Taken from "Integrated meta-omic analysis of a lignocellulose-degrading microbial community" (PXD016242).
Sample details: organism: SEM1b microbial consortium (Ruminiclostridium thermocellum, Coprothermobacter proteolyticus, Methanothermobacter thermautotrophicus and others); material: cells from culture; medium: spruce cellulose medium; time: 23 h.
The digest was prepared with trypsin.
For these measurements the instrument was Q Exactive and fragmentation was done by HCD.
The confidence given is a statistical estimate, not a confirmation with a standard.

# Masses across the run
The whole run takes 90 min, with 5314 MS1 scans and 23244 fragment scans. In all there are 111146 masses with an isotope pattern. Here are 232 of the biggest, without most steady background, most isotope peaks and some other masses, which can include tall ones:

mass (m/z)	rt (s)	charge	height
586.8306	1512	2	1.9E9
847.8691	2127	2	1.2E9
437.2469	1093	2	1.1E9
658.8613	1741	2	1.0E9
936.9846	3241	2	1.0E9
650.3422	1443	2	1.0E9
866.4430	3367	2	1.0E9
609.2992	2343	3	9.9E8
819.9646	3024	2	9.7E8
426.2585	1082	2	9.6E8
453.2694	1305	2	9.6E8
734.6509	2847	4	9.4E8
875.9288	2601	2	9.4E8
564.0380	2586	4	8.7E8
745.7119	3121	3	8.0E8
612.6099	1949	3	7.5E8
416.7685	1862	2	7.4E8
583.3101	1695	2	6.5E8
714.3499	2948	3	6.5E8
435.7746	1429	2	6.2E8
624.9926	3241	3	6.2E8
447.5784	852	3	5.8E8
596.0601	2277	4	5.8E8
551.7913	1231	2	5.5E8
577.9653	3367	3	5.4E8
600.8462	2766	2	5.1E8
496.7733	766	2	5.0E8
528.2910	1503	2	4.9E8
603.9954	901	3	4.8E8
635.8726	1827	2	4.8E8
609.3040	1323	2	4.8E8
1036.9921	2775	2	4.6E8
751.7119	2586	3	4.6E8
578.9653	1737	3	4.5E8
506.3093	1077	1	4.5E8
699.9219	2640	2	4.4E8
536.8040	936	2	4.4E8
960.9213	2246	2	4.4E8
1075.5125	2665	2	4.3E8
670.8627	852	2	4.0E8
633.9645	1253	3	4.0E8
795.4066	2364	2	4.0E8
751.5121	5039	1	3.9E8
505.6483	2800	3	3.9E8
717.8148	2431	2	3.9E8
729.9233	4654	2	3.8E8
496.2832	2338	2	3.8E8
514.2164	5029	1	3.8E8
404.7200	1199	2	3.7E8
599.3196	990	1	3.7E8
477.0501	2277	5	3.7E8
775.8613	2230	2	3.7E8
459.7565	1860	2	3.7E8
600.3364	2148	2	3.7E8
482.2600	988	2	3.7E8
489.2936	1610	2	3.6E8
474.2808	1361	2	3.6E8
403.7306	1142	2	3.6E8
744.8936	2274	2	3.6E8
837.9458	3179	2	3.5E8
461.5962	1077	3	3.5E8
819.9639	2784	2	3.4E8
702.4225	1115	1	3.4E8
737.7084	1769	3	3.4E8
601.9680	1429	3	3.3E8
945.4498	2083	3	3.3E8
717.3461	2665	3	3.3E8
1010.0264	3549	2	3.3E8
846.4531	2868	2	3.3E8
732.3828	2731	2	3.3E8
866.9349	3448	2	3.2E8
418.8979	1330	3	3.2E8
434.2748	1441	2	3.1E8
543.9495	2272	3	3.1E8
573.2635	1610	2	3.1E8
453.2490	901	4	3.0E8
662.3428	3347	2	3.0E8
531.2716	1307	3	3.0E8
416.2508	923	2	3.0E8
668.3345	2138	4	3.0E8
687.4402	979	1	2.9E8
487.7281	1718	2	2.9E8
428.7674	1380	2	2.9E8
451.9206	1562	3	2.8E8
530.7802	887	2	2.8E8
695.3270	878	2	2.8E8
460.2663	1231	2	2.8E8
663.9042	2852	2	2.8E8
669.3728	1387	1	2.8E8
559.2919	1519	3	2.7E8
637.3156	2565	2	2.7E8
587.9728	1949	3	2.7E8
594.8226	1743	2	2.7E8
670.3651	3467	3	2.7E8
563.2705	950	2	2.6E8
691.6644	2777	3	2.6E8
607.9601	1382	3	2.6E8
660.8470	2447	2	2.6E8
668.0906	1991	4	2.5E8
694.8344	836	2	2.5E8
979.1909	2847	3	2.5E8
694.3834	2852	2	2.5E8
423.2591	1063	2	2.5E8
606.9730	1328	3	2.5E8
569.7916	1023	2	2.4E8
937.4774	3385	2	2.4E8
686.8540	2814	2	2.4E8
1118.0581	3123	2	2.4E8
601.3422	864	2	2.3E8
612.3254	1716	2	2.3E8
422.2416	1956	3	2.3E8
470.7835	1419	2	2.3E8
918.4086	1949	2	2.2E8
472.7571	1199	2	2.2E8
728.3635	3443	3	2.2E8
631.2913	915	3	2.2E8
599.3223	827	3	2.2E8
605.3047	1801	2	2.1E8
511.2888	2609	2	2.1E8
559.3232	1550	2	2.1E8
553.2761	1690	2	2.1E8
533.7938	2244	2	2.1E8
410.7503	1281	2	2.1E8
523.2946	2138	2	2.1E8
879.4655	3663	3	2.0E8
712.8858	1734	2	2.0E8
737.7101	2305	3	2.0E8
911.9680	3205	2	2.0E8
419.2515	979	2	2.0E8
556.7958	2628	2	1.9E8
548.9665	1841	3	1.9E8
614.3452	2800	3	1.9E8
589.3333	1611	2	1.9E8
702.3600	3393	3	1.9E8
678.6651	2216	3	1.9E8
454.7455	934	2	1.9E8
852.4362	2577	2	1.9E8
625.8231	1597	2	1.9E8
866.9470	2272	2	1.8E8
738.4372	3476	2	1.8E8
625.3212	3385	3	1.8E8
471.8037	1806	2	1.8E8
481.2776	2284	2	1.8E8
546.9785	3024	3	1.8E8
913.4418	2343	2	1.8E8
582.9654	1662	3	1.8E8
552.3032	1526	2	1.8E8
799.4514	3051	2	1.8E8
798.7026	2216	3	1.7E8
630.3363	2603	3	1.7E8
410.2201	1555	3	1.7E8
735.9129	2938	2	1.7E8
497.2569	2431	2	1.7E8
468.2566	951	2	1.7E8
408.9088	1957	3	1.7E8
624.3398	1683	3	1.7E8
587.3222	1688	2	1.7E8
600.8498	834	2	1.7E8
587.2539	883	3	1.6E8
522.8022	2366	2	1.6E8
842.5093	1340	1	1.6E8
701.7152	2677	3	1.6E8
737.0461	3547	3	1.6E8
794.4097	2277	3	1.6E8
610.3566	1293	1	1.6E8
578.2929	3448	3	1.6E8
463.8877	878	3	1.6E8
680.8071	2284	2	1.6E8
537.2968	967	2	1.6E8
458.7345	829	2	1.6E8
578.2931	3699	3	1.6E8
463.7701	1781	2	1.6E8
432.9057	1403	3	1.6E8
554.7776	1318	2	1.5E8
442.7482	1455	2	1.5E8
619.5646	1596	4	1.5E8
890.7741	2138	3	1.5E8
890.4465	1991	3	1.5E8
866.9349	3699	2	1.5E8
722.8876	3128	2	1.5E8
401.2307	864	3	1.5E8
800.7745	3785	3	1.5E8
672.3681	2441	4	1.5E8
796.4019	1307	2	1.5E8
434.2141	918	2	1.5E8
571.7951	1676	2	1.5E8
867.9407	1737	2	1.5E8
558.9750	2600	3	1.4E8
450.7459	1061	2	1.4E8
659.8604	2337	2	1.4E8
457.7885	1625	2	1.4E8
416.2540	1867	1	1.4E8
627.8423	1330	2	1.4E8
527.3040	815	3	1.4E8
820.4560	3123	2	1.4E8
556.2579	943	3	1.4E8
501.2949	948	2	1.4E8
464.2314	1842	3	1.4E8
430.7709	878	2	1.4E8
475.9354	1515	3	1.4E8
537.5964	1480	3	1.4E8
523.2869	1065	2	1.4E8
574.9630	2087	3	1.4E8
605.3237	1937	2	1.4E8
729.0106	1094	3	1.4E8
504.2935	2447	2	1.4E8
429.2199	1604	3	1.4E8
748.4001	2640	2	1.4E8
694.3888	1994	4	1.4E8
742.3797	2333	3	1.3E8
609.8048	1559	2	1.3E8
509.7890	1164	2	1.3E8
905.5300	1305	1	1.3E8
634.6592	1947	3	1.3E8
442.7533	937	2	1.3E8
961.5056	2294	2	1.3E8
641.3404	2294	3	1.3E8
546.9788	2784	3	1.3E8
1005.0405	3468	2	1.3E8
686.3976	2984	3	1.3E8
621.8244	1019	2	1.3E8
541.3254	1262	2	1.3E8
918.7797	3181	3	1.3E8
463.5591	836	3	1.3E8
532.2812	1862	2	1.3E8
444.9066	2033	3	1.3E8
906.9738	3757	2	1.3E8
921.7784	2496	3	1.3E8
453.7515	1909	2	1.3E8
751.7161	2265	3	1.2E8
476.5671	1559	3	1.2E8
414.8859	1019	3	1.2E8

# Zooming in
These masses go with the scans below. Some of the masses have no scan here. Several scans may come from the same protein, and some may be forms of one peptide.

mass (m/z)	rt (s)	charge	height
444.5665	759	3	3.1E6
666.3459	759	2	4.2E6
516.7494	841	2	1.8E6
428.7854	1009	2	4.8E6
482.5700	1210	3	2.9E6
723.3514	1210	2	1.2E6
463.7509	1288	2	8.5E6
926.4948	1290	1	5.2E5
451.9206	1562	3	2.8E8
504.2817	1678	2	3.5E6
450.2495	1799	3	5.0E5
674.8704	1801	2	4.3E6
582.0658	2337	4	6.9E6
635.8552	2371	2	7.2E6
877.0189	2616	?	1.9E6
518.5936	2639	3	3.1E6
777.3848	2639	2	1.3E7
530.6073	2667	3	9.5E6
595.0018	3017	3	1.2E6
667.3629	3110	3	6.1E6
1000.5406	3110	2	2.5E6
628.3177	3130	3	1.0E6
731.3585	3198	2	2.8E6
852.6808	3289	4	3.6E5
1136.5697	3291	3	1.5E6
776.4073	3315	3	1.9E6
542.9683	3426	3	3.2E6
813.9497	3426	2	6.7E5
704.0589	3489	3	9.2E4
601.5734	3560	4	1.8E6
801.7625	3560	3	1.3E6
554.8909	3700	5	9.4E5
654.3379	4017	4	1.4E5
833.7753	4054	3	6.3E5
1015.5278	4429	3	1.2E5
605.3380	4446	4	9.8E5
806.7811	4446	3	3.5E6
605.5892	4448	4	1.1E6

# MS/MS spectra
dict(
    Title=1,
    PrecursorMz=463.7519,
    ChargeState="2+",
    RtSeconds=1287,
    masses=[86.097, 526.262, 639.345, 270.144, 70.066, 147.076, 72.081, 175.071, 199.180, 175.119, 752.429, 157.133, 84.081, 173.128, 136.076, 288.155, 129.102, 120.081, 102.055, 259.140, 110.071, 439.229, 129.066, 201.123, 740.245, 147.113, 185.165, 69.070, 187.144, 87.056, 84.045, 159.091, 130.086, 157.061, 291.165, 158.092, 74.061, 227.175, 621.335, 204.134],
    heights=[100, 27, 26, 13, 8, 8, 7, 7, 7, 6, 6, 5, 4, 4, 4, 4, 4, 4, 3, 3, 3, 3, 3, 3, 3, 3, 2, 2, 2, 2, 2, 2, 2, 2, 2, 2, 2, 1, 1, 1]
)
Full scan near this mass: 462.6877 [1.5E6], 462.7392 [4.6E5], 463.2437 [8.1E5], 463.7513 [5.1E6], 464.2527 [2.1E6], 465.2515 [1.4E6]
Fragment matches:
mz,ion
175.119,y1 +R
439.229,y3 +YT
526.262,y4 +S
639.345,y5 +I
752.429,y6 +I
175.071,b2 +SS
288.155,b3 +I
158.092,y1-NH3
259.140,y2-NH3
621.335,y5-H2O
157.061,b2-H2O
270.144,b3-H2O
147.076,a2
173.128,int(SI-CO)
199.180,int(II-CO)
201.123,int(SI)
227.175,int(II)
74.061,T immonium
86.097,L/I immonium
136.076,Y immonium
Candidates: {"SSIISYTR": 0.99}
Protein: Histidinol dehydrogenase (hisD, A3DJF1, Acetivibrio thermocellus)

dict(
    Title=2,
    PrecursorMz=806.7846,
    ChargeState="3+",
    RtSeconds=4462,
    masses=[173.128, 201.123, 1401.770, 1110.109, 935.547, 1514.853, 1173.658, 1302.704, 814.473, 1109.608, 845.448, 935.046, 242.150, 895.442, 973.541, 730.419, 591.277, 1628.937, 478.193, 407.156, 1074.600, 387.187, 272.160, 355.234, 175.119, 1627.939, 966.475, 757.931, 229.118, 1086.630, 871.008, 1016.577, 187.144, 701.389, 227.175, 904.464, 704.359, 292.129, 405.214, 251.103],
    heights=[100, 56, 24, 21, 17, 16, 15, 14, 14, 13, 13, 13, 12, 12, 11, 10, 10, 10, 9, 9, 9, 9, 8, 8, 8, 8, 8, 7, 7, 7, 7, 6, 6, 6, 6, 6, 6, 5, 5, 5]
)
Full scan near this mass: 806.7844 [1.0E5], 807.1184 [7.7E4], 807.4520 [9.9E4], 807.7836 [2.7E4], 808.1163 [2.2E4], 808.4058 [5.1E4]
Fragment matches:
mz,ion
175.119,y1 +R
730.419,y7
845.448,y8 +D
973.541,y9 +K
1086.630,y10 +L
1173.658,y11 +S
1302.704,y12 +E
1401.770,y13 +V
701.389,y13^2
1514.853,y14 +I
757.931,y14^2
1627.939,y15 +I
814.473,y15^2
871.008,y16^2 +I
935.046,y18^2 +GA
1016.577,y19^2 +Y
1109.608,y21^2 +AD
201.123,b2 +SI
272.160,b3 +A
387.187,b4 +D
173.128,a2
227.175,int(II)
229.118,int(VE)
242.150,int(GAI)
292.129,int(YGA)
355.234,int(GAII)
405.214,int(YGAI)
407.156,int(ADYG)
935.547,y18^2 iso1
1110.109,y21^2 iso1
1628.937,y15 iso1
Candidates: {"SIADYGAIIIVESLKDAATVVNR": 0.99}
Protein: Histidinol dehydrogenase (hisD, A3DJF1, Acetivibrio thermocellus)

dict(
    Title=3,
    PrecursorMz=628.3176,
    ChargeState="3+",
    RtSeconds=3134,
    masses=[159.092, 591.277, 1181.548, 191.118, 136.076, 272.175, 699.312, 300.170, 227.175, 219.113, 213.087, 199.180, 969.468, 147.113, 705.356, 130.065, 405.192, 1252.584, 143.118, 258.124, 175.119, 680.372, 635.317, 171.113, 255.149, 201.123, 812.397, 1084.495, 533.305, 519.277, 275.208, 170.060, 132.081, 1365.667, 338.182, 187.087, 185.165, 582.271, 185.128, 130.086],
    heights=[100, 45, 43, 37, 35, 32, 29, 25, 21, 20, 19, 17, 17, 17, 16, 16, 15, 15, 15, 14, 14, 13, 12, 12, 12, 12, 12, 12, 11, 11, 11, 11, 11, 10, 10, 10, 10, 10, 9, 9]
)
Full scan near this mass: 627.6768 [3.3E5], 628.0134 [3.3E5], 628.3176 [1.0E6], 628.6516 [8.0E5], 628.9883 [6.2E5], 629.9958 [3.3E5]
Fragment matches:
mz,ion
147.113,y1 +K
275.208,y2 +K
519.277,y4 +DE
705.356,y5 +W
969.468,y7 +TY
1084.495,y8 +D
1181.548,y9 +P
591.277,y9^2
1252.584,y10 +A
1365.667,y11 +L
219.113,b2 +FA
405.192,b3 +W
130.086,y1-NH3
582.271,y9-H2O^2
191.118,a2
185.128,int(LA)
199.180,int(LL-CO)
213.087,int(PD)
227.175,int(LL)
258.124,int(AW)
272.175,int(WL-CO)
300.170,int(WL)
136.076,Y immonium
159.092,W immonium
Candidates: {"FAWLLAPDTYWDEKK": 0.99}
Protein: 3-dehydroquinate synthase (aroB', O26680, Methanothermobacter thermautotrophicus)

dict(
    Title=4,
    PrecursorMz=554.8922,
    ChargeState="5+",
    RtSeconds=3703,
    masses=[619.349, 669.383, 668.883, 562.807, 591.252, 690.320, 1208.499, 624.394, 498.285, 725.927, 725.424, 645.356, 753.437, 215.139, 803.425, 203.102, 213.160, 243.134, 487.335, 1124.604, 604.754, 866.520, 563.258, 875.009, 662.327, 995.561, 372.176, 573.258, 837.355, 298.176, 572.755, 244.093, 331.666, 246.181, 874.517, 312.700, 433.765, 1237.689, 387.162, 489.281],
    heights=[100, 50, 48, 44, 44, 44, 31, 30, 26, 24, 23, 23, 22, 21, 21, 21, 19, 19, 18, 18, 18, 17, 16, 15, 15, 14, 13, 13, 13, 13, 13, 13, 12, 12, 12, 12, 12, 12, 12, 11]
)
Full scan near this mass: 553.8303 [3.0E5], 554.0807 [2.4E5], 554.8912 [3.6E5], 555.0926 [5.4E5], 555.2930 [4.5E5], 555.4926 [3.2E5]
Fragment matches:
mz,ion
487.335,y4
624.394,y5 +H
312.700,y5^2
668.883,y11^2
725.424,y12^2 +L
645.356,y18^3
669.383,y11^2 iso1
725.927,y12^2 iso1
Candidates: {"ERDGFVMGEGAGILILEELDHALKR with an M+2 precursor": 0.90}
Protein: 3-oxoacyl-[acyl-carrier-protein] synthase 2 (SAMN05660923_01068, A0A1H2VBJ3, Tepidimicrobium xylanilyticum)

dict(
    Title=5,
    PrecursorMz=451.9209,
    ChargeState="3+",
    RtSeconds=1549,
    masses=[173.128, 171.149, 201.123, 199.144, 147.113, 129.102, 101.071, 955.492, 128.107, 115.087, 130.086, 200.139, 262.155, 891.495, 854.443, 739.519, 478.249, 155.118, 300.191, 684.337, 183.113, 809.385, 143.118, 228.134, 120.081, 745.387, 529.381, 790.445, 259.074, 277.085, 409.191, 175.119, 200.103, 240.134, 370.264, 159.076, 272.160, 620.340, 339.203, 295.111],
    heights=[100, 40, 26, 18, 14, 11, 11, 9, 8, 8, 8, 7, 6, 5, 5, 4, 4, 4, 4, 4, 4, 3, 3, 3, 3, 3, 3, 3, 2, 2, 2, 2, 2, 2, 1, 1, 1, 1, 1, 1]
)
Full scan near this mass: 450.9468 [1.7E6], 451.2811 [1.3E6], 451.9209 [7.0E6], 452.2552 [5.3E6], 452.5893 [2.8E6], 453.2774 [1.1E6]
Fragment matches: nothing assigned
Candidates: unknown

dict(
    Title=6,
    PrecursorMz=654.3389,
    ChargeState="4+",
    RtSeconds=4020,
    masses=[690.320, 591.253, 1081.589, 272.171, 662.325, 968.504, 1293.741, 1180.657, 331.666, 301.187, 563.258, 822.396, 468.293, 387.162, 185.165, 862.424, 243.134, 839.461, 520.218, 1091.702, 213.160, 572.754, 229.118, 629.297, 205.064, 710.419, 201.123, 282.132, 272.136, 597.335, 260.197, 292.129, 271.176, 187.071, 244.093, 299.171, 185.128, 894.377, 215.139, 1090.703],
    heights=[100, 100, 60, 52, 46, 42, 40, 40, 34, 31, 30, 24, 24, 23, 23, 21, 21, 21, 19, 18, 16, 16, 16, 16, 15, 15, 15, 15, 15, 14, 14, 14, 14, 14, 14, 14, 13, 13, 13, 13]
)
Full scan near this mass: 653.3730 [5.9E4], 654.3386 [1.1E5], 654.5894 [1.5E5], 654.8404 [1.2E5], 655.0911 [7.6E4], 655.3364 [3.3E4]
Fragment matches:
mz,ion
260.197,y2 +LK
468.293,y4 +HA
1180.657,y10
1293.741,y11 +L
Candidates: {"ERDGFVMGEGAGILILEELDHALK with an M+2 precursor": 0.45, "anything else": 0.55}
Protein: 3-oxoacyl-[acyl-carrier-protein] synthase 2 (SAMN05660923_01068, A0A1H2VBJ3, Tepidimicrobium xylanilyticum), if the peptide is right

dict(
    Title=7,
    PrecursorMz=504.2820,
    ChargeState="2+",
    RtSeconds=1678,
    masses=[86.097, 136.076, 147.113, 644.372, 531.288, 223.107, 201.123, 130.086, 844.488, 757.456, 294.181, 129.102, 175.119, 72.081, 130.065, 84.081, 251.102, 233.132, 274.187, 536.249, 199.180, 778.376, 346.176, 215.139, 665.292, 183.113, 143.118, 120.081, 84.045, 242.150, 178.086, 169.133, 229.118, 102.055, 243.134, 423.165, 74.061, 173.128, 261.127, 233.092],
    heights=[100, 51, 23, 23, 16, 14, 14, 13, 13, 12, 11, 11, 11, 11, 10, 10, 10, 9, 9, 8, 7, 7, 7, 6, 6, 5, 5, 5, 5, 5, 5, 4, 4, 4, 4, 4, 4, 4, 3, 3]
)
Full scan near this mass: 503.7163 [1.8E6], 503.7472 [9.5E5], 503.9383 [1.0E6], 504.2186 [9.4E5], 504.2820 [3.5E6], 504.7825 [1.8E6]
Fragment matches:
mz,ion
175.119,y1 +R
274.187,y2 +V
531.288,y4 +QE
644.372,y5 +I
757.456,y6 +I
844.488,y7 +S
251.102,b2 +YS
233.092,b2-H2O
346.176,b3-H2O
223.107,a2
173.128,int(SI-CO)
183.113,int(SI-H2O)
201.123,int(SI)
229.118,int(EV)
242.150,int(IQ)
72.081,V immonium
84.045,E-H2O immonium
86.097,L/I immonium
102.055,E immonium
136.076,Y immonium
Candidates: {"YSIIQEVR": 0.99}
Protein: Acetylornithine aminotransferase (argD, A3DGK8, Acetivibrio thermocellus)

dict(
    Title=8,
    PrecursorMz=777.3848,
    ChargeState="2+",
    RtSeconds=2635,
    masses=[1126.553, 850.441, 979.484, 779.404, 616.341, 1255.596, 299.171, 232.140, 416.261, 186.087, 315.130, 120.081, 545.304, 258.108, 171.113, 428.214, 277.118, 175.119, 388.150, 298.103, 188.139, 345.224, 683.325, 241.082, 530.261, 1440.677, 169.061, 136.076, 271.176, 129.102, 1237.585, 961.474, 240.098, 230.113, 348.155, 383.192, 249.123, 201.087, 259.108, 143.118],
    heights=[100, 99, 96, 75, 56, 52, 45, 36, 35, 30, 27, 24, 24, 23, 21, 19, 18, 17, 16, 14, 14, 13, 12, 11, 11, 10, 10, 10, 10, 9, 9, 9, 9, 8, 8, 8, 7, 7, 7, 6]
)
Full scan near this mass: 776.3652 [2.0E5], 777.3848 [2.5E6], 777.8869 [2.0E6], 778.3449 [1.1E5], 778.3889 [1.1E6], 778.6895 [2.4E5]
Fragment matches:
mz,ion
175.119,y1 +R
232.140,y2 +G
345.224,y3 +I
416.261,y4 +A
545.304,y5 +Q(+0.98)
616.341,y6 +A
779.404,y7 +Y
850.441,y8 +A
979.484,y9 +E
1126.553,y10 +F
1255.596,y11 +E
1440.677,y13 +GQ
171.113,b2 +LG
299.171,b3 +Q
428.214,b4 +E
961.474,y9-H2O
1237.585,y11-H2O
683.325,y12-H2O^2
143.118,a2
271.176,a3
186.087,int(GQ)
201.087,int(EA)
230.113,int(QE-CO)
240.098,int(QE-H2O)
249.123,int(EF-CO)
258.108,int(QE)
259.108,int(EF-H2O)
277.118,int(EF)
315.130,int(GQE)
348.155,int(FEA)
120.081,F immonium
136.076,Y immonium
Candidates: {"LGQEFEAYAQ(+0.98)AIGR": 0.99}
Protein: Aspartate ammonia-lyase (Aspartase) (aspA, F4LW58, Tepidanaerobacter acetatoxydans)

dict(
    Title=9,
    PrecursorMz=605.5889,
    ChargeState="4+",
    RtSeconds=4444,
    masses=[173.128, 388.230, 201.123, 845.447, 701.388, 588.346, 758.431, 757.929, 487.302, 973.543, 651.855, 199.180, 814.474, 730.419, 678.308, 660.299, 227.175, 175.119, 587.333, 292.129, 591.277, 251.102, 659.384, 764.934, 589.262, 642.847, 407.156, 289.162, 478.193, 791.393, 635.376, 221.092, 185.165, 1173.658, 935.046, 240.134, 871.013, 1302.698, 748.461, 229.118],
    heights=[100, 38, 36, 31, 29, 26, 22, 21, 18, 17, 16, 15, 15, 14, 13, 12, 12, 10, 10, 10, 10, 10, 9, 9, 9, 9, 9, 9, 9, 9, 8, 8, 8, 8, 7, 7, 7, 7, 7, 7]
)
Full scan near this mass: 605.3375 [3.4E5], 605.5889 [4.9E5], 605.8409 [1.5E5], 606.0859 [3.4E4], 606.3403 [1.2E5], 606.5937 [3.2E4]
Fragment matches:
mz,ion
175.119,y1 +R
289.162,y2 +N
388.230,y3 +V
487.302,y4 +V
588.346,y5 +T
659.384,y6 +A
730.419,y7 +A
845.447,y8 +D
973.543,y9 +K
1173.658,y11 +SL
587.333,y11^2
1302.698,y12 +E
651.855,y12^2
701.388,y13^2 +V
757.929,y14^2 +I
814.474,y15^2 +I
871.013,y16^2 +I
935.046,y18^2 +GA
201.123,b2 +SI
678.308,b7
791.393,b8 +I
642.847,y12-H2O^2
589.262,b6-H2O
660.299,b7-H2O
173.128,a2
199.180,int(II-CO)
221.092,int(YG)
227.175,int(II)
229.118,int(VE)
292.129,int(YGA)
407.156,int(ADYG)
758.431,y14^2 iso1
Candidates: {"SIADYGAIIIVESLKDAATVVNR with an M+1 precursor": 0.99}
Protein: Histidinol dehydrogenase (hisD, A3DJF1, Acetivibrio thermocellus)

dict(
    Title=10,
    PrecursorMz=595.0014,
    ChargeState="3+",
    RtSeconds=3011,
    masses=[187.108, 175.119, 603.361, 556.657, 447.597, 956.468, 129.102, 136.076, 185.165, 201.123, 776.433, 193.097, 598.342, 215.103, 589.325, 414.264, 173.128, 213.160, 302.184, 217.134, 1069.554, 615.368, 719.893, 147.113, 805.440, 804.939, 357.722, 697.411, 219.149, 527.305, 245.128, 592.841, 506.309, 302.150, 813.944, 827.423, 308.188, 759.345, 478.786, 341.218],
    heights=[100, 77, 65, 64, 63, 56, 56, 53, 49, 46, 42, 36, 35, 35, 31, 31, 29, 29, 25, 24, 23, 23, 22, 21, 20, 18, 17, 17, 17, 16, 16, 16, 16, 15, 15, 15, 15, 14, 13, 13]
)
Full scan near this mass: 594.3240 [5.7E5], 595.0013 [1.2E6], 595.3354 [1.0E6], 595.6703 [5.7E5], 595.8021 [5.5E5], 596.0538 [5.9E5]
Fragment matches:
mz,ion
175.119,y1 +R
615.368,y5
308.188,y5^2
357.722,y6^2 +V
414.264,y7^2 +I
478.786,y8^2 +E
592.841,y10^2 +VE
556.657,y14^3
215.103,b2 +DV
827.423,b7
956.468,b8 +E
1069.554,b9 +I
804.939,b14^2
527.305,y4-NH3
598.342,y5-NH3
697.411,y6-NH3
719.893,y12-NH3^2
776.433,y13-NH3^2
187.108,a2
589.325,prec-NH3^3
185.165,int(VL-CO)
213.160,int(VL)
805.440,b14^2 iso1
Candidates: {"DVLDRVEEIVANVRR": 0.99}
Protein: Histidinol dehydrogenase (hisD, A3DJF1, Acetivibrio thermocellus)

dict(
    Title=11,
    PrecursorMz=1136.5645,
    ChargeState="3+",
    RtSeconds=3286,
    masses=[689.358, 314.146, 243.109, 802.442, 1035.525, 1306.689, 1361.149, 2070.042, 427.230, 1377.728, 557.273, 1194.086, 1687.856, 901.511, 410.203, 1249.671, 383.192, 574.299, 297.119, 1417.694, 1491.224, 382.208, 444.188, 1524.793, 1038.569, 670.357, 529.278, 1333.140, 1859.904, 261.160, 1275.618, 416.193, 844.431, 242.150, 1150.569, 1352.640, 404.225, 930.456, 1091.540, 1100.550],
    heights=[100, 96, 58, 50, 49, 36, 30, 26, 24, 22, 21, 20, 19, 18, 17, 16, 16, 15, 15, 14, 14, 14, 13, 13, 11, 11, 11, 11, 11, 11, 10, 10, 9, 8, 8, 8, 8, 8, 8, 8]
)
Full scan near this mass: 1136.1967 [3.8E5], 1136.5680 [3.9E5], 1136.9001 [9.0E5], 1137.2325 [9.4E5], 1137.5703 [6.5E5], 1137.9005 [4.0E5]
Fragment matches:
mz,ion
404.225,y4
689.358,y7 +PTS
802.442,y8 +L
901.511,y9 +V
1038.569,y10 +H
1249.671,y12 +PN
1306.689,y13 +G
1377.728,y14 +A
1524.793,y15 +F
1687.856,y16 +Y
844.431,y16^2
1859.904,y18 +GD
930.456,y18^2
2070.042,y20 +PL
1035.525,y20^2
1150.569,y22^2 +TE
1194.086,y23^2 +S
1275.618,y24^2 +Y
1361.149,y26^2 +GN
1417.694,y27^2 +L
1491.224,y28^2 +F
243.109,b3 +NAG
314.146,b4 +A
427.230,b5 +I
574.299,b6 +F
1091.540,y21-NH3^2
1352.640,y26-NH3^2
297.119,b4-NH3
410.203,b5-NH3
557.273,b6-NH3
670.357,b7-NH3
242.150,int(GAI)
261.160,int(IF)
383.192,int(PLGD)
Candidates: {"NAGAIFLGNYSTEPLGDYFAGPNHVLPTSGTAR": 0.99}
Protein: Histidinol dehydrogenase (hisD, A3DJF1, Acetivibrio thermocellus)

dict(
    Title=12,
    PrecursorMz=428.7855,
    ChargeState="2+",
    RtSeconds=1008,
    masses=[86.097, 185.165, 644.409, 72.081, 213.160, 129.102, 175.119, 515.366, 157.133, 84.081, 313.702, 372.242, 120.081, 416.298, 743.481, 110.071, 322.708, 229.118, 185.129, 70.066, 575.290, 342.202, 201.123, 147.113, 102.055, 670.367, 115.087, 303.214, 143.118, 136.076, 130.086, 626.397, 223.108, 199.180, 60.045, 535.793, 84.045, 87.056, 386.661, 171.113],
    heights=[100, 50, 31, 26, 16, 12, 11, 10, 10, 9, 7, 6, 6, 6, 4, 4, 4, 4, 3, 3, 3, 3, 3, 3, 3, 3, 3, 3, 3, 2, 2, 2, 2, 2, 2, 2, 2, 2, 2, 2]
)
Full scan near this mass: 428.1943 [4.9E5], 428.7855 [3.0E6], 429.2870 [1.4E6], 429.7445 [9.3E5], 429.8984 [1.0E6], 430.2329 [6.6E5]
Fragment matches:
mz,ion
175.119,y1 +R
303.214,y2 +K
416.298,y3 +I
515.366,y4 +V
644.409,y5 +E
322.708,y5^2
743.481,y6 +V
372.242,y6^2
213.160,b2 +LV
342.202,b3 +E
626.397,y5-H2O
313.702,y5-H2O^2
185.165,a2
201.123,int(VE-CO)
229.118,int(VE)
72.081,V immonium
84.045,E-H2O immonium
84.081,K-NH3 immonium
86.097,L/I immonium
102.055,E immonium
Candidates: {"LVEVIKR": 0.90}
Protein: Histidinol dehydrogenase (hisD, A3DJF1, Acetivibrio thermocellus)

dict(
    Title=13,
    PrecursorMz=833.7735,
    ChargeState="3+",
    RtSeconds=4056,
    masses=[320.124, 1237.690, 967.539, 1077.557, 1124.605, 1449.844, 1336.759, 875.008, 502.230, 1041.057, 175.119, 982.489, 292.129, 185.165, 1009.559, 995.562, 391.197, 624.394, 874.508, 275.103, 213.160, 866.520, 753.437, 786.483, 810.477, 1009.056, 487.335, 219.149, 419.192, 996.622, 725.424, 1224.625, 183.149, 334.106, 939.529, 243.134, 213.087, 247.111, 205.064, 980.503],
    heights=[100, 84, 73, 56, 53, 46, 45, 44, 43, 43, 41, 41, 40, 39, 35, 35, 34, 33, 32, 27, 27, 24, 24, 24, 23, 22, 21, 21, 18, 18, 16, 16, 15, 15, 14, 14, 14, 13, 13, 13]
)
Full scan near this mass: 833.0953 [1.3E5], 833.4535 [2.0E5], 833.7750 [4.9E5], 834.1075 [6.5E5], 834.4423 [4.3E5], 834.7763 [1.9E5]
Fragment matches:
mz,ion
175.119,y1 +R
487.335,y4 +ALK
624.394,y5 +H
1336.759,y11
1449.844,y12 +L
725.424,y12^2
810.477,y14^2 +GI
874.508,y16^2 +GA
967.539,y18^2 +GE
1041.057,y19^2 +M(+15.99)
320.124,b3 +DGF
419.192,b4 +V
1009.056,y19-CH4SO^2
502.230,b5-CH4SO
292.129,a3
391.197,a4
205.064,int(M(+15.99)G)
243.134,int(LE)
247.111,int(VM(+15.99))
334.106,int(M(+15.99)GE)
875.008,y16^2 iso1
1009.559,y19-CH4SO^2 iso1
Candidates: {"DGFVM(+15.99)GEGAGILILEELDHALKR": 0.90}
Protein: 3-oxoacyl-[acyl-carrier-protein] synthase 2 (SAMN05660923_01068, A0A1H2VBJ3, Tepidimicrobium xylanilyticum)

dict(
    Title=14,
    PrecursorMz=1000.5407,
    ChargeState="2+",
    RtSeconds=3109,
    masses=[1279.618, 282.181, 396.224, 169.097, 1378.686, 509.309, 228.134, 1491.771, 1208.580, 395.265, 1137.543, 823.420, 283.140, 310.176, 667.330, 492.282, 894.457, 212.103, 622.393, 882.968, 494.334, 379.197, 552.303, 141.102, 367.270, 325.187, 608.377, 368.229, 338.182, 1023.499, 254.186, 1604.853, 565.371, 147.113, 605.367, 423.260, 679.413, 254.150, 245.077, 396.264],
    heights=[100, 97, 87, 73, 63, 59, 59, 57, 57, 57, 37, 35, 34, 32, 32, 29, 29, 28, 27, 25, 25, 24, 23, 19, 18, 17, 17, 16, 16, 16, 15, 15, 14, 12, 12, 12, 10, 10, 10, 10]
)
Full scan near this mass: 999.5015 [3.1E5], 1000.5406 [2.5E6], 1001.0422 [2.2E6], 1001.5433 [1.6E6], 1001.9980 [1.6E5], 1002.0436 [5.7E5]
Fragment matches:
mz,ion
147.113,y1 +K
310.176,y2 +Y
423.260,y3 +I
552.303,y4 +E
667.330,y5 +D
823.420,y7 +GV
894.457,y8 +A
1023.499,y9 +E
1137.543,y10 +N
1208.580,y11 +A
1279.618,y12 +A
1378.686,y13 +V
1491.771,y14 +L
1604.853,y15 +I
228.134,b2 +IN
325.187,b3 +P
396.224,b4 +A
509.309,b5 +I
622.393,b6 +L
379.197,b4-NH3
492.282,b5-NH3
605.367,b6-NH3
368.229,a4
141.102,int(PA-CO)
169.097,int(PA)
212.103,int(NP)
245.077,int(DE)
282.181,int(PAI)
283.140,int(NPA)
395.265,int(PAIL)
494.334,int(PAILV)
565.371,int(PAILVA)
Candidates: {"INPAILVAANEAGVDEIYK": 0.98}
Protein: Histidinol dehydrogenase (hisD, A3DJF1, Acetivibrio thermocellus)

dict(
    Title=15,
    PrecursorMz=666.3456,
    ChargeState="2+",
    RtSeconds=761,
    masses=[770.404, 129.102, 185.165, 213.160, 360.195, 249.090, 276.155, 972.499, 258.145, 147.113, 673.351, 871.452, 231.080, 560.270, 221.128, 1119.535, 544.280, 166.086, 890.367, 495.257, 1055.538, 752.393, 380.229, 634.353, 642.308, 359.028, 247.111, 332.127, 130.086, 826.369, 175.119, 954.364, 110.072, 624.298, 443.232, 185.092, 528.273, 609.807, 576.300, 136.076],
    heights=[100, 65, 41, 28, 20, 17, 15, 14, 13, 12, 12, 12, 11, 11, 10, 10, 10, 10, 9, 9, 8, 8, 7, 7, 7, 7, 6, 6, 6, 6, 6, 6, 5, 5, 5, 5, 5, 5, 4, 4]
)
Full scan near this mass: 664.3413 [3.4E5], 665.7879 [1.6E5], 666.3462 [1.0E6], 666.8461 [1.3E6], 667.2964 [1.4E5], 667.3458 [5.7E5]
Fragment matches:
mz,ion
147.113,y1 +K
276.155,y2 +E
576.300,y5 +GKD
673.351,y6 +P
770.404,y7 +P
871.452,y8 +T
972.499,y9 +T
1119.535,y10 +M(+15.99)
560.270,y10^2
609.807,y11^2 +V
213.160,b2 +IV
360.195,b3 +M(+15.99)
129.102,y1-H2O
130.086,y1-NH3
258.145,y2-H2O
752.393,y7-H2O
1055.538,y10-CH4SO
528.273,y10-CH4SO^2
443.232,b4-H2O
544.280,b5-H2O
185.165,a2
231.080,int(M(+15.99)T-H2O)
247.111,int(VM(+15.99))
249.090,int(M(+15.99)T)
380.229,int(PPGK)
495.257,int(PPGKD)
624.298,int(PPGKDE)
Candidates: {"IVM(+15.99)TTPPGKDEK": 0.99}
Protein: Histidinol dehydrogenase (hisD, A3DJF1, Acetivibrio thermocellus)

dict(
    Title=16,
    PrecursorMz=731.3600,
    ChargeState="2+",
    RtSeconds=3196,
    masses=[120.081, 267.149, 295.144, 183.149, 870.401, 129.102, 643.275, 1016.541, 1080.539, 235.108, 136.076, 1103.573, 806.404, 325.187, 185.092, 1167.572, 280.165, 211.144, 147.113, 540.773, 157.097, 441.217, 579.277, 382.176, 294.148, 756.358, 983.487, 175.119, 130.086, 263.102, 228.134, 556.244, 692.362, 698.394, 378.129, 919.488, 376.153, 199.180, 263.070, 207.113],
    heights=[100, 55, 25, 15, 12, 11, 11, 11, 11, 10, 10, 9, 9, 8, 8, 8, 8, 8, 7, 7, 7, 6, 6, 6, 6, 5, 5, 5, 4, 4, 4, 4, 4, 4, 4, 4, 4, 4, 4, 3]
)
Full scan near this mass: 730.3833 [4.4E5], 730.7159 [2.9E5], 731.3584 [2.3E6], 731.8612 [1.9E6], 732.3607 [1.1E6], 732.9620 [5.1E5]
Fragment matches:
mz,ion
147.113,y1 +K
294.148,y2 +M(+15.99)
441.217,y3 +F
556.244,y4 +D
643.275,y5 +S
756.358,y6 +L
870.401,y7 +N
983.487,y8 +L
1080.539,y9 +P
540.773,y9^2
1167.572,y10 +S
295.144,b2 +FF
382.176,b3 +S
129.102,y1-H2O
130.086,y1-NH3
579.277,y5-CH4SO
692.362,y6-CH4SO
806.404,y7-CH4SO
919.488,y8-CH4SO
1016.541,y9-CH4SO
1103.573,y10-CH4SO
267.149,a2
157.097,int(SP-CO)
183.149,int(PL-CO)
185.092,int(SP)
207.113,int(FS-CO)
211.144,int(PL)
228.134,int(LN)
235.108,int(FS)
263.102,int(DF)
325.187,int(PLN)
120.081,F immonium
Candidates: {"FFSPLNLSDFM(+15.99)K": 0.99}
Protein: Histidinol dehydrogenase (hisD, A3DJF1, Acetivibrio thermocellus)

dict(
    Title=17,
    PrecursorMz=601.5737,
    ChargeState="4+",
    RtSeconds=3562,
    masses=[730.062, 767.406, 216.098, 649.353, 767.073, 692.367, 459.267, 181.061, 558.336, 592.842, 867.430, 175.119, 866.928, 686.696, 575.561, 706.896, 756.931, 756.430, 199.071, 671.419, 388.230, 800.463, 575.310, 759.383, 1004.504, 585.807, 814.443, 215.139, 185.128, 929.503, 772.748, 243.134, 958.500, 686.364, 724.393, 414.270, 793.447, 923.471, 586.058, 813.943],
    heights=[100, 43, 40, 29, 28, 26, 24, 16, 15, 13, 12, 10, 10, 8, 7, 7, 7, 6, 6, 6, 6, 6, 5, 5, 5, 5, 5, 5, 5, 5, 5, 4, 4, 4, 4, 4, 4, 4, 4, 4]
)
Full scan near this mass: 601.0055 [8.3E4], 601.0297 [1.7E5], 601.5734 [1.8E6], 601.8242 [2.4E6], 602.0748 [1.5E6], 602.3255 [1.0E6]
Fragment matches:
mz,ion
175.119,y1 +R
388.230,y3 +NV
459.267,y4 +A
558.336,y5 +V
671.419,y6 +I
800.463,y7 +E
929.503,y8 +E
592.842,y10^2 +RV
706.896,y12^2 +LD
756.430,y13^2 +V
813.943,y14^2 +D
649.353,y16^3 +YR
692.367,y17^3 +E
730.062,y18^3 +L
772.748,y19^3 +Q
216.098,b2 +SQ
866.928,b14^2
923.471,b15^2 +I
199.071,b2-NH3
759.383,b6-H2O
215.139,int(LE-CO)
243.134,int(LE)
756.931,y13^2 iso1
814.443,y14^2 iso1
867.430,b14^2 iso1
Candidates: {"SQLEYRDVLDRVEEIVANVR": 0.99}
Protein: Histidinol dehydrogenase (hisD, A3DJF1, Acetivibrio thermocellus)

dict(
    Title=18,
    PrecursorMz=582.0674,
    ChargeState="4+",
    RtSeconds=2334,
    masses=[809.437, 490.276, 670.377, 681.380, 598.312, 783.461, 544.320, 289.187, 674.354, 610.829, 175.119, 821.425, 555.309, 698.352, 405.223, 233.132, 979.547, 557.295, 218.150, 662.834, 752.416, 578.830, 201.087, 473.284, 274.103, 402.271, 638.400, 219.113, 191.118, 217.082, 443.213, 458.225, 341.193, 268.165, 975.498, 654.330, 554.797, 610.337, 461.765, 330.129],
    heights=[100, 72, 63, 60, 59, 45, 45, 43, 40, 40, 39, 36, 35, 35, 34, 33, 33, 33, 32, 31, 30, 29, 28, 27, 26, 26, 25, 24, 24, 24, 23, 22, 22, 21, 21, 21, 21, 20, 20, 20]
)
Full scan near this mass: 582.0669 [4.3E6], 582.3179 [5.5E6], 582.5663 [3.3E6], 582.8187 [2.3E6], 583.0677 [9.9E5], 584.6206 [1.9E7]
Fragment matches:
mz,ion
175.119,y1 +R
473.284,y4 +NAI
544.320,y5 +A
681.380,y6 +H
341.193,y6^2
752.416,y7 +A
809.437,y8 +G
405.223,y8^2
461.765,y9^2 +L
979.547,y10 +G
490.276,y10^2
554.797,y11^2 +E
598.312,y12^2 +S
662.834,y13^2 +E
698.352,y14^2 +A
458.225,b4
557.295,b5 +V
670.377,b6 +I
783.461,b7 +L
191.118,int(FA-CO)
201.087,int(AE)
217.082,int(ES)
219.113,int(FA)
274.103,int(SEG)
330.129,int(DDV)
443.213,int(DDVI)
Candidates: {"VKDDVILFAESEGLGAHANAIR": 0.90}
Protein: Histidinol dehydrogenase (hisD, A3DJF1, Acetivibrio thermocellus)

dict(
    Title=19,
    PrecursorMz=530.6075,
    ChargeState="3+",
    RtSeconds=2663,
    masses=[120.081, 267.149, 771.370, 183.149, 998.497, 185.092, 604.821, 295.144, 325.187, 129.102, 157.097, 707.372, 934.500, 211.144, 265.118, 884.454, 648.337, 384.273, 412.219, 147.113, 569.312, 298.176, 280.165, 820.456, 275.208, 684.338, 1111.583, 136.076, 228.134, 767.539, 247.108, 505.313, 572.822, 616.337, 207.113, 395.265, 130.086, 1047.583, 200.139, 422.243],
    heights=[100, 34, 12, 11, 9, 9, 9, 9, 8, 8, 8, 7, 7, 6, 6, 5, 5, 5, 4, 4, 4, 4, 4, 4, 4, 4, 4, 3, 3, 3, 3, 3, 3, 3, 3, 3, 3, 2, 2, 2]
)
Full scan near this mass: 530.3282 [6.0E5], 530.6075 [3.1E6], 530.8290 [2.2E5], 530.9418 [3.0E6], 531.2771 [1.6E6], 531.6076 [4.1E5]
Compared with scan 16, the neutral mass is about 128.10 Da heavier. Recurring here: that scan's b2 and y1. Shifted by that mass: that scan's y2 to 422.243 (y3 here), y3 to 569.312 (y4 here), y4 to 684.338 (y5 here), y5 to 771.370 (y6 here), y6 to 884.454 (y7 here).
Fragment matches:
mz,ion
147.113,y1 +K
275.208,y2 +K
422.243,y3 +M(+15.99)
569.312,y4 +F
684.338,y5 +D
771.370,y6 +S
884.454,y7 +L
998.497,y8 +N
1111.583,y9 +L
604.821,y10^2 +P
648.337,y11^2 +S
295.144,b2 +FF
129.102,y1-H2O
130.086,y1-NH3
505.313,y4-CH4SO
707.372,y6-CH4SO
820.456,y7-CH4SO
934.500,y8-CH4SO
1047.583,y9-CH4SO
572.822,y10-CH4SO^2
616.337,y11-CH4SO^2
267.149,a2
157.097,int(SP-CO)
183.149,int(PL-CO)
185.092,int(SP)
200.139,int(LN-CO)
211.144,int(PL)
228.134,int(LN)
280.165,int(SPL-H2O)
298.176,int(SPL)
325.187,int(PLN)
412.219,int(SPLN)
120.081,F immonium
Candidates: {"FFSPLNLSDFM(+15.99)KK": 0.99}
Protein: Histidinol dehydrogenase (hisD, A3DJF1, Acetivibrio thermocellus)

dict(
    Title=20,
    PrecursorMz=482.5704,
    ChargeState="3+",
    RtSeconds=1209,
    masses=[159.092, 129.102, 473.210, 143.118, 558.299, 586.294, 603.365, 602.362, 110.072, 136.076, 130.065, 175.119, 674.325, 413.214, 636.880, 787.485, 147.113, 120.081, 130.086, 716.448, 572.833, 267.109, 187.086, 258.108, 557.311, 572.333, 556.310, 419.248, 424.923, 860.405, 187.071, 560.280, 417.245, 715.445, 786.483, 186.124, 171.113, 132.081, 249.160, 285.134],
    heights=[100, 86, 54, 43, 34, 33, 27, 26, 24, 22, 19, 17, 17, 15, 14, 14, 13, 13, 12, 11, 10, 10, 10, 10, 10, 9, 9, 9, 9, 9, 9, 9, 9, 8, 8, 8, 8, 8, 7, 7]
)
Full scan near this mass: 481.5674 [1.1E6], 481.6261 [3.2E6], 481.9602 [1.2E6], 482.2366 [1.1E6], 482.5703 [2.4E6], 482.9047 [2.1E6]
Fragment matches:
mz,ion
147.113,y1 +K
413.214,y3 +HE
560.280,y4 +F
674.325,y5 +N
860.405,y6 +W
473.210,b4
586.294,b5 +I
129.102,y1-H2O
130.086,y1-NH3
285.134,b5-NH3^2
558.299,a5
110.072,H immonium
120.081,F immonium
159.092,W immonium
Candidates: {"SRDNIWNFHEK": 0.99}
Protein: Histidinol dehydrogenase (hisD, A3DJF1, Acetivibrio thermocellus)

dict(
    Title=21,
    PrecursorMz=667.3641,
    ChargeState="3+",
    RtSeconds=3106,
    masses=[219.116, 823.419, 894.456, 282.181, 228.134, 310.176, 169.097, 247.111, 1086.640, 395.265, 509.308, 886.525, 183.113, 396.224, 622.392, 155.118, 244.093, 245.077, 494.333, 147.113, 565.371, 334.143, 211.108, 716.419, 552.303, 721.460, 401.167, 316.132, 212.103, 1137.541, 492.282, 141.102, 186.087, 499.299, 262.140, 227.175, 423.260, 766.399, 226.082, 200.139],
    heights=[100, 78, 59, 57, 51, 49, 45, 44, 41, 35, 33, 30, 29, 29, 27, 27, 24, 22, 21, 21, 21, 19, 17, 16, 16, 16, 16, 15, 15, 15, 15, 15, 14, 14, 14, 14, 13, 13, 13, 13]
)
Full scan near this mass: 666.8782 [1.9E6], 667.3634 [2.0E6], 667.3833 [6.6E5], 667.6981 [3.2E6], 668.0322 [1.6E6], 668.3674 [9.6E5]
The same neutral mass as scan 14, in a different charge state and at about the same time. Recurring here: scan 14's b6, y1, y2, y3, y4, y7, y8 and y10.
Fragment matches:
mz,ion
147.113,y1 +K
310.176,y2 +Y
423.260,y3 +I
552.303,y4 +E
766.399,y6 +VD
823.419,y7 +G
894.456,y8 +A
1137.541,y10 +NE
228.134,b2 +IN
396.224,b4 +PA
509.308,b5 +I
622.392,b6 +L
721.460,b7 +V
211.108,b2-NH3
492.282,b5-NH3
200.139,a2
141.102,int(PA-CO)
169.097,int(PA)
186.087,int(AN)
212.103,int(NP)
226.082,int(NE-H2O)
227.175,int(IL)
244.093,int(NE)
245.077,int(DE)
282.181,int(PAI)
395.265,int(PAIL)
401.167,int(GVDE)
494.333,int(PAILV)
565.371,int(PAILVA)
Candidates: {"INPAILVAANEAGVDEIYK": 0.99}
Protein: Histidinol dehydrogenase (hisD, A3DJF1, Acetivibrio thermocellus)

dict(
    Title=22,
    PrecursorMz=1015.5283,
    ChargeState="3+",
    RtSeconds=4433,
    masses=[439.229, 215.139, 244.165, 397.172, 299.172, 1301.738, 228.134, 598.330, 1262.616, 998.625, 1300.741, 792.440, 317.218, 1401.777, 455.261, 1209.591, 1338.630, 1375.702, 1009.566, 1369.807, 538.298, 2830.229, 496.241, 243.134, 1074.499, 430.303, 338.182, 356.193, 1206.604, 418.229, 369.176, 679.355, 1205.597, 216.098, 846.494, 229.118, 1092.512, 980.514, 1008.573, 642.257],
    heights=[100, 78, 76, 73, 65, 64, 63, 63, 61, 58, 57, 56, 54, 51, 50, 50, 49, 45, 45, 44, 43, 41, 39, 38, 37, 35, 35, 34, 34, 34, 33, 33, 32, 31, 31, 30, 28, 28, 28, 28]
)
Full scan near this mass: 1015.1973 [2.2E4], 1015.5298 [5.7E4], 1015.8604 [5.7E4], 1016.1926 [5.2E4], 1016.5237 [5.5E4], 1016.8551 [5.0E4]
Fragment matches:
mz,ion
338.182,y2 +YR
439.229,y3 +T
538.298,y4 +V
980.514,y8
1209.591,y10 +ND
1338.630,y11 +E
299.172,b3 +NAI
Candidates: {"NAITYNGGLLITLFDVENDTNNLVTYR with an M+1 precursor": 0.70, "NAITYN(+0.98)GGLLITLFDVENDTNNLVTYR": 0.15}
A deamidated peptide is hard to tell from a heavier isotope of the unmodified one.
Protein: Copper amine oxidase-like domain-containing protein (Cthe_0402, A3DCG1, Acetivibrio thermocellus)

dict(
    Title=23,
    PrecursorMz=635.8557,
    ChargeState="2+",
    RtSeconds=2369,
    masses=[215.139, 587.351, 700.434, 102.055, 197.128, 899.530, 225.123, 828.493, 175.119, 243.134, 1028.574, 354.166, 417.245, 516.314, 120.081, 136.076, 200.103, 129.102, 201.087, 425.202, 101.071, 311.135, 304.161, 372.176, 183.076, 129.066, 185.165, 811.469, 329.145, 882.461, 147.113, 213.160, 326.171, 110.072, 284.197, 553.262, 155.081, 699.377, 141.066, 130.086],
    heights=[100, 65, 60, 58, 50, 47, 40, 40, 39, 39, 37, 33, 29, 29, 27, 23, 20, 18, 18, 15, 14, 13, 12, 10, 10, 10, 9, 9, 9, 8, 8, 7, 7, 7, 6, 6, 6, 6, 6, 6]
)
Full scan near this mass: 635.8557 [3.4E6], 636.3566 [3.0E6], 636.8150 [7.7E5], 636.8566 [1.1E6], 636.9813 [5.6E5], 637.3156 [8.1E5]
Fragment matches:
mz,ion
175.119,y1 +R
304.161,y2 +E
417.245,y3 +L
516.314,y4 +V
587.351,y5 +A
700.434,y6 +L
828.493,y7 +Q
899.530,y8 +A
1028.574,y9 +E
243.134,b2 +EL
372.176,b3 +E
811.469,y7-NH3
225.123,b2-H2O
354.166,b3-H2O
425.202,b4-H2O
553.262,b5-H2O
102.055,a1
215.139,a2
183.076,int(EA-H2O)
185.165,int(VL-CO)
200.103,int(AQ)
201.087,int(EA)
213.160,int(VL)
284.197,int(LAV)
311.135,int(EAQ-H2O)
329.145,int(EAQ)
101.071,Q immonium
Candidates: {"ELEAQLAVLER": 0.99}
Protein: Histidinol dehydrogenase (hisD, A3DJF1, Acetivibrio thermocellus)

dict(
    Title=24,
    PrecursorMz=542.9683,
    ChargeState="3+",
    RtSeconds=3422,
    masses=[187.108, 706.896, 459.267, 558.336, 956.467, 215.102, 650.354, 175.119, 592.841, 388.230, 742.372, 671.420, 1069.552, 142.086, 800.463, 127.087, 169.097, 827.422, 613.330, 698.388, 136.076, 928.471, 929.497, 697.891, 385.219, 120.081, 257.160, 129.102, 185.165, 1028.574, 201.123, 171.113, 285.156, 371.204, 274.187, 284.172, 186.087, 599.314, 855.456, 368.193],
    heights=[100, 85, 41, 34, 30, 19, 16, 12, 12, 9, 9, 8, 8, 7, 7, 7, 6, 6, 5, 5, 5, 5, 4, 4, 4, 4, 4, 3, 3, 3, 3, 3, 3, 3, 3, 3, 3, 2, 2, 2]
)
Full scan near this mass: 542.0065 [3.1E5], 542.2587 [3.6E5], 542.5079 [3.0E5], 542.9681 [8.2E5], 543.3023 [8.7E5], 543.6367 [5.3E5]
Compared with scan 10, the neutral mass is about 156.10 Da lighter. Shared peaks include scan 10's b2, b7, b8, b9 and y1. Moved by the same mass: scan 10's y5 to 459.267 (y4 here).
Fragment matches:
mz,ion
175.119,y1 +R
274.187,y2 +V
388.230,y3 +N
459.267,y4 +A
558.336,y5 +V
671.420,y6 +I
800.463,y7 +E
929.497,y8 +E
1028.574,y9 +V
592.841,y10^2 +R
650.354,y11^2 +D
706.896,y12^2 +L
215.102,b2 +DV
599.314,b5 +LDR
698.388,b6 +V
827.422,b7 +E
956.467,b8 +E
1069.552,b9 +I
257.160,y2-NH3
371.204,y3-NH3
697.891,y12-H2O^2
187.108,a2
928.471,a8
171.113,int(VA)
186.087,int(AN)
285.156,int(VAN)
385.219,int(LDR)
Candidates: {"DVLDRVEEIVANVR": 0.99}
Protein: Histidinol dehydrogenase (hisD, A3DJF1, Acetivibrio thermocellus)

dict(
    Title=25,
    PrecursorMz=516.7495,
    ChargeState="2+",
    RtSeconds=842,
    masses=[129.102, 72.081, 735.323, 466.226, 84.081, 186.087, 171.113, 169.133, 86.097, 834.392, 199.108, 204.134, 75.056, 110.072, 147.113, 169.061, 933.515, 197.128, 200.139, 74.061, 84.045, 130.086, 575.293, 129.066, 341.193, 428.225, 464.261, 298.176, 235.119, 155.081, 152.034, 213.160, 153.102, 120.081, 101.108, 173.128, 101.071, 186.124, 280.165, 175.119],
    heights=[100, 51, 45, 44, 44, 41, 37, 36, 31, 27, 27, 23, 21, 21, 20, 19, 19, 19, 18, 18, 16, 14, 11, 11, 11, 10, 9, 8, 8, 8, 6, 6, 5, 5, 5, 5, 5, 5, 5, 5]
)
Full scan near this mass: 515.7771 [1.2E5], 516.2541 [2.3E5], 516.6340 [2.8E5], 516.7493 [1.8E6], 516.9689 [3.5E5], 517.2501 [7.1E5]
Fragment matches:
mz,ion
147.113,y1 +K
204.134,y2 +G
341.193,y3 +H
428.225,y4 +S
575.293,y5 +F
735.323,y6 +C(+57.02)
834.392,y7 +V
466.226,y8^2 +P
199.108,b2 +TP
298.176,b3 +V
129.102,y1-H2O
130.086,y1-NH3
186.124,y2-H2O
280.165,b3-H2O
74.061,a1
171.113,a2
169.133,int(PV-CO)
197.128,int(PV)
72.081,V immonium
84.081,K-NH3 immonium
101.108,K immonium
110.072,H immonium
120.081,F immonium
Candidates: {"TPVC(+57.02)FSHGK": 0.99}
Protein: Acetylornithine aminotransferase (argD, A3DGK8, Acetivibrio thermocellus)

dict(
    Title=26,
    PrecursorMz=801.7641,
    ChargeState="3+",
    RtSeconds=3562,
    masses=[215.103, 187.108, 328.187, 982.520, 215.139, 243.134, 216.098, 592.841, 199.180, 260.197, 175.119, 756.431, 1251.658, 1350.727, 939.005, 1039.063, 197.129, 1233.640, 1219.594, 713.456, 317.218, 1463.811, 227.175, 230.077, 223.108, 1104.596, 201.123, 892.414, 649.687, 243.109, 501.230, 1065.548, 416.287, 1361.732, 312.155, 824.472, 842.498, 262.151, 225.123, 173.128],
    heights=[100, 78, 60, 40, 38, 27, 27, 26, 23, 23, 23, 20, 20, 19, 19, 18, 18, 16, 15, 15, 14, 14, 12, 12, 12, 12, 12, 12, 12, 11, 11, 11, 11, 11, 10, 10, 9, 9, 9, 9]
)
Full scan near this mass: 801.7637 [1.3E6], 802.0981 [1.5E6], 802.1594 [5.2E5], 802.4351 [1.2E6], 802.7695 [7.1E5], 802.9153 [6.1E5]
The same neutral mass as scan 17, at another charge and at about the same time. The peaks in common include that scan's b2, y1, y10^2 and y13^2.
Fragment matches:
mz,ion
175.119,y1 +R
592.841,y10^2
756.431,y13^2 +VLD
216.098,b2 +SQ
892.414,b7
1219.594,b10 +VLD
1065.548,b18^2
312.155,b3-NH3
Candidates: {"SQLEYRDVLDRVEEIVANVR": 0.90}
Protein: Histidinol dehydrogenase (hisD, A3DJF1, Acetivibrio thermocellus)

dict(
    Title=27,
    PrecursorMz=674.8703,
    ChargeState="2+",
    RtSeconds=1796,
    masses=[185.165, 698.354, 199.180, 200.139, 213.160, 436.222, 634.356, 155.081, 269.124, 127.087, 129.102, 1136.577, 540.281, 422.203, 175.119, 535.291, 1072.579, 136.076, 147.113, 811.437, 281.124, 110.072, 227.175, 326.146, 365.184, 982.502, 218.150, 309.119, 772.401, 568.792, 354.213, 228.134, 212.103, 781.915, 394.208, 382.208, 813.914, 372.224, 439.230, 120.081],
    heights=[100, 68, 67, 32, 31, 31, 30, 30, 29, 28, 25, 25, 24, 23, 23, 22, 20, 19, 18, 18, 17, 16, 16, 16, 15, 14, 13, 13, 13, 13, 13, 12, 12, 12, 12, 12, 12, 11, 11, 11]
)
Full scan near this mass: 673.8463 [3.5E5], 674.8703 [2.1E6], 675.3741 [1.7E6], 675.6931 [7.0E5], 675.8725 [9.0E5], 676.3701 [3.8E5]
Fragment matches:
mz,ion
147.113,y1 +K
218.150,y2 +A
365.184,y3 +M(+15.99)
436.222,y4 +A
535.291,y5 +V
698.354,y6 +Y
811.437,y7 +I
982.502,y9 +GN
540.281,y10^2 +P
1136.577,y11 +G
568.792,y11^2
213.160,b2 +IV
129.102,y1-H2O
200.139,y2-H2O
372.224,y4-CH4SO
1072.579,y11-CH4SO
634.356,b7-NH3
185.165,a2
127.087,int(GP-CO)
155.081,int(GP)
212.103,int(GPG)
228.134,int(NI)
269.124,int(PGN)
326.146,int(GPGN)
382.208,int(PGNI)
136.076,Y immonium
Candidates: {"IVGPGNIYVAM(+15.99)AK": 0.99}
Protein: Histidinol dehydrogenase (hisD, A3DJF1, Acetivibrio thermocellus)

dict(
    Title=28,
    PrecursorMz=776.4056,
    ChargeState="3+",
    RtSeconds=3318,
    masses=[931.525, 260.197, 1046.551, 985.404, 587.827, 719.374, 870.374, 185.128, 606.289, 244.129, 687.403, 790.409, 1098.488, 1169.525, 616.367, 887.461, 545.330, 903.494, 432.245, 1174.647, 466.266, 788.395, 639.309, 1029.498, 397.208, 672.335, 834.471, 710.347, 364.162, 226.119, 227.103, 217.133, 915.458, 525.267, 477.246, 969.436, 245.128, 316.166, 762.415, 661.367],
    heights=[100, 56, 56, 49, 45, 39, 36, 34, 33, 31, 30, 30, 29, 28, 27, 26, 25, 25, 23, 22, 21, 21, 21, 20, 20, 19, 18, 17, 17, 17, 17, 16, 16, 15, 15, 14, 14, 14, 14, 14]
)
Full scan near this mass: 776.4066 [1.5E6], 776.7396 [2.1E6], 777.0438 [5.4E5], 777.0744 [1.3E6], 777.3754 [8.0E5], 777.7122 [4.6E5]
Fragment matches:
mz,ion
260.197,y2 +IK
432.245,y4 +GD
545.330,y5 +L
616.367,y6 +A
687.403,y7 +A
834.471,y8 +F
931.525,y9 +P
466.266,y9^2
1046.551,y10 +D
1174.647,y11 +K
587.827,y11^2
185.128,b2 +IA
661.367,b6
790.409,b7 +E
903.494,b8 +L
762.415,a7
217.133,int(PF-CO)
227.103,int(PE)
244.129,int(KD)
245.128,int(PF)
316.166,int(PFA)
364.162,int(PEH)
477.246,int(PEHL)
606.289,int(PEHLE)
719.374,int(PEHLEL)
Candidates: {"IAPEHLELC(+47.98)VKDPFAALGDIK": 0.90}
Protein: Histidinol dehydrogenase (hisD, A3DJF1, Acetivibrio thermocellus)

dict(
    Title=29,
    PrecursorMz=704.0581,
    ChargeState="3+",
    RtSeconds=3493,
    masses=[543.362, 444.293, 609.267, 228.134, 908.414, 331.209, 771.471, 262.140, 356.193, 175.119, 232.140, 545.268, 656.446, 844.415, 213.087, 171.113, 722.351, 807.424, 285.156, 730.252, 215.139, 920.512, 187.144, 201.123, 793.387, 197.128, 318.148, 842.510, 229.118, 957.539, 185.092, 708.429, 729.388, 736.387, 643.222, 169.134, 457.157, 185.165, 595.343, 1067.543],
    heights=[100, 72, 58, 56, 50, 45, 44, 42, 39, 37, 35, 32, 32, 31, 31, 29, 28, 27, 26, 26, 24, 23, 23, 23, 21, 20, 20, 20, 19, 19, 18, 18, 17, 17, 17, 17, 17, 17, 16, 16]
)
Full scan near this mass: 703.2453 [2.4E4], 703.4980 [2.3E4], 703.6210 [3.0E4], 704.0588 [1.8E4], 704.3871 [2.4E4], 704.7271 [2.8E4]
Fragment matches:
mz,ion
175.119,y1 +R
232.140,y2 +G
331.209,y3 +V
444.293,y4 +L
543.362,y5 +V
656.446,y6 +I
771.471,y7 +D
842.510,y8 +A
957.539,y9 +D
171.113,b2 +LG
285.156,b3 +N
595.343,b6-NH3
708.429,b7-NH3
185.092,int(SP)
187.144,int(LT-CO)
197.128,int(LT-H2O)
201.123,int(IS)
213.087,int(PD)
215.139,int(LT)
228.134,int(NL)
229.118,int(DI)
457.157,int(PDED)
643.222,int(PDEDAD)
Candidates: {"LGNLTLISPDEDADIVLVGR": 0.90}
Protein: 3-dehydroquinate synthase (aroB', O26680, Methanothermobacter thermautotrophicus)

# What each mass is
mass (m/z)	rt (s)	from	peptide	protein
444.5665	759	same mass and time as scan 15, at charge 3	IVM(+15.99)TTPPGKDEK	hisD
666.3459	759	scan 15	IVM(+15.99)TTPPGKDEK	hisD
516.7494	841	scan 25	TPVC(+57.02)FSHGK	argD
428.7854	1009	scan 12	LVEVIKR	hisD
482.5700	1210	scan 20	SRDNIWNFHEK	hisD
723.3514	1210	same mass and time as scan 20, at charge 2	SRDNIWNFHEK	hisD
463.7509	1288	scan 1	SSIISYTR	hisD
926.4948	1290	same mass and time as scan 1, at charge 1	SSIISYTR	hisD
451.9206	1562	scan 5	unknown	-
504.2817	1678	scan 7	YSIIQEVR	argD
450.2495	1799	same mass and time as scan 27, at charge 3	IVGPGNIYVAM(+15.99)AK	hisD
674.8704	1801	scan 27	IVGPGNIYVAM(+15.99)AK	hisD
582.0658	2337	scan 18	VKDDVILFAESEGLGAHANAIR	hisD
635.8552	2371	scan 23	ELEAQLAVLER	hisD
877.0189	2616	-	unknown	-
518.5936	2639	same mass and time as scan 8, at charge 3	LGQEFEAYAQ(+0.98)AIGR	aspA
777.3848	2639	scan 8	LGQEFEAYAQ(+0.98)AIGR	aspA
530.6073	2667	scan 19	FFSPLNLSDFM(+15.99)KK	hisD
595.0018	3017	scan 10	DVLDRVEEIVANVRR	hisD
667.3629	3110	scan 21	INPAILVAANEAGVDEIYK	hisD
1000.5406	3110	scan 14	INPAILVAANEAGVDEIYK	hisD
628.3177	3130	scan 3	FAWLLAPDTYWDEKK	aroB'
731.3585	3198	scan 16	FFSPLNLSDFM(+15.99)K	hisD
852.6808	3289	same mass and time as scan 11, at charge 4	NAGAIFLGNYSTEPLGDYFAGPNHVLPTSGTAR	hisD
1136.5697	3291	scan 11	NAGAIFLGNYSTEPLGDYFAGPNHVLPTSGTAR	hisD
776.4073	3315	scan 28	IAPEHLELC(+47.98)VKDPFAALGDIK	hisD
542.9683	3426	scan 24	DVLDRVEEIVANVR	hisD
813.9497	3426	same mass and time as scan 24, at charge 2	DVLDRVEEIVANVR	hisD
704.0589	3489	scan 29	LGNLTLISPDEDADIVLVGR	aroB'
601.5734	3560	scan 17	SQLEYRDVLDRVEEIVANVR	hisD
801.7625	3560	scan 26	SQLEYRDVLDRVEEIVANVR	hisD
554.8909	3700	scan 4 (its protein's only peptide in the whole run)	ERDGFVMGEGAGILILEELDHALKR with an M+2 precursor	3-oxoacyl-[acyl-carrier-protein] synthase 2 (A0A1H2VBJ3) (rests on one peptide)
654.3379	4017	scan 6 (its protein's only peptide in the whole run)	ERDGFVMGEGAGILILEELDHALK with an M+2 precursor (only a guess)	3-oxoacyl-[acyl-carrier-protein] synthase 2 (A0A1H2VBJ3), if the peptide is right (rests on one peptide)
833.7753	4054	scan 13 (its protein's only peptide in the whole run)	DGFVM(+15.99)GEGAGILILEELDHALKR	3-oxoacyl-[acyl-carrier-protein] synthase 2 (A0A1H2VBJ3) (rests on one peptide)
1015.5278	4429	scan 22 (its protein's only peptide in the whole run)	NAITYNGGLLITLFDVENDTNNLVTYR with an M+1 precursor (uncertain)	Copper amine oxidase-like domain-containing protein (A3DCG1) (rests on one peptide)
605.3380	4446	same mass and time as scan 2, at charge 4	SIADYGAIIIVESLKDAATVVNR	hisD
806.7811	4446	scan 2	SIADYGAIIIVESLKDAATVVNR	hisD
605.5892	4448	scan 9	SIADYGAIIIVESLKDAATVVNR with an M+1 precursor	hisD

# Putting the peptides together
- Scans 1, 2, 9, 10, 11, 12, 14, 15, 16, 17, 18, 19, 20, 21, 23, 24, 26, 27 and 28: 16 peptides of Histidinol dehydrogenase (hisD, A3DJF1, Acetivibrio thermocellus). These scans cover residues 23-43, 84-101, 157-187, 210-222, 285-295, 302-399 and 405-426 of its 435 residues.
- Scans 3 and 29: 2 peptides of 3-dehydroquinate synthase (aroB', O26680, Methanothermobacter thermautotrophicus). These scans cover residues 3-17 and 43-62 of its 374 residues.
- Scans 4 and 13: 2 peptides of 3-oxoacyl-[acyl-carrier-protein] synthase 2 (SAMN05660923_01068, A0A1H2VBJ3, Tepidimicrobium xylanilyticum). These scans cover residues 224-248 of its 412 residues. Scan 6 may belong here too.
- Scans 7 and 25: 2 peptides of Acetylornithine aminotransferase (argD, A3DGK8, Acetivibrio thermocellus). These scans cover residues 22-30 and 327-334 of its 400 residues.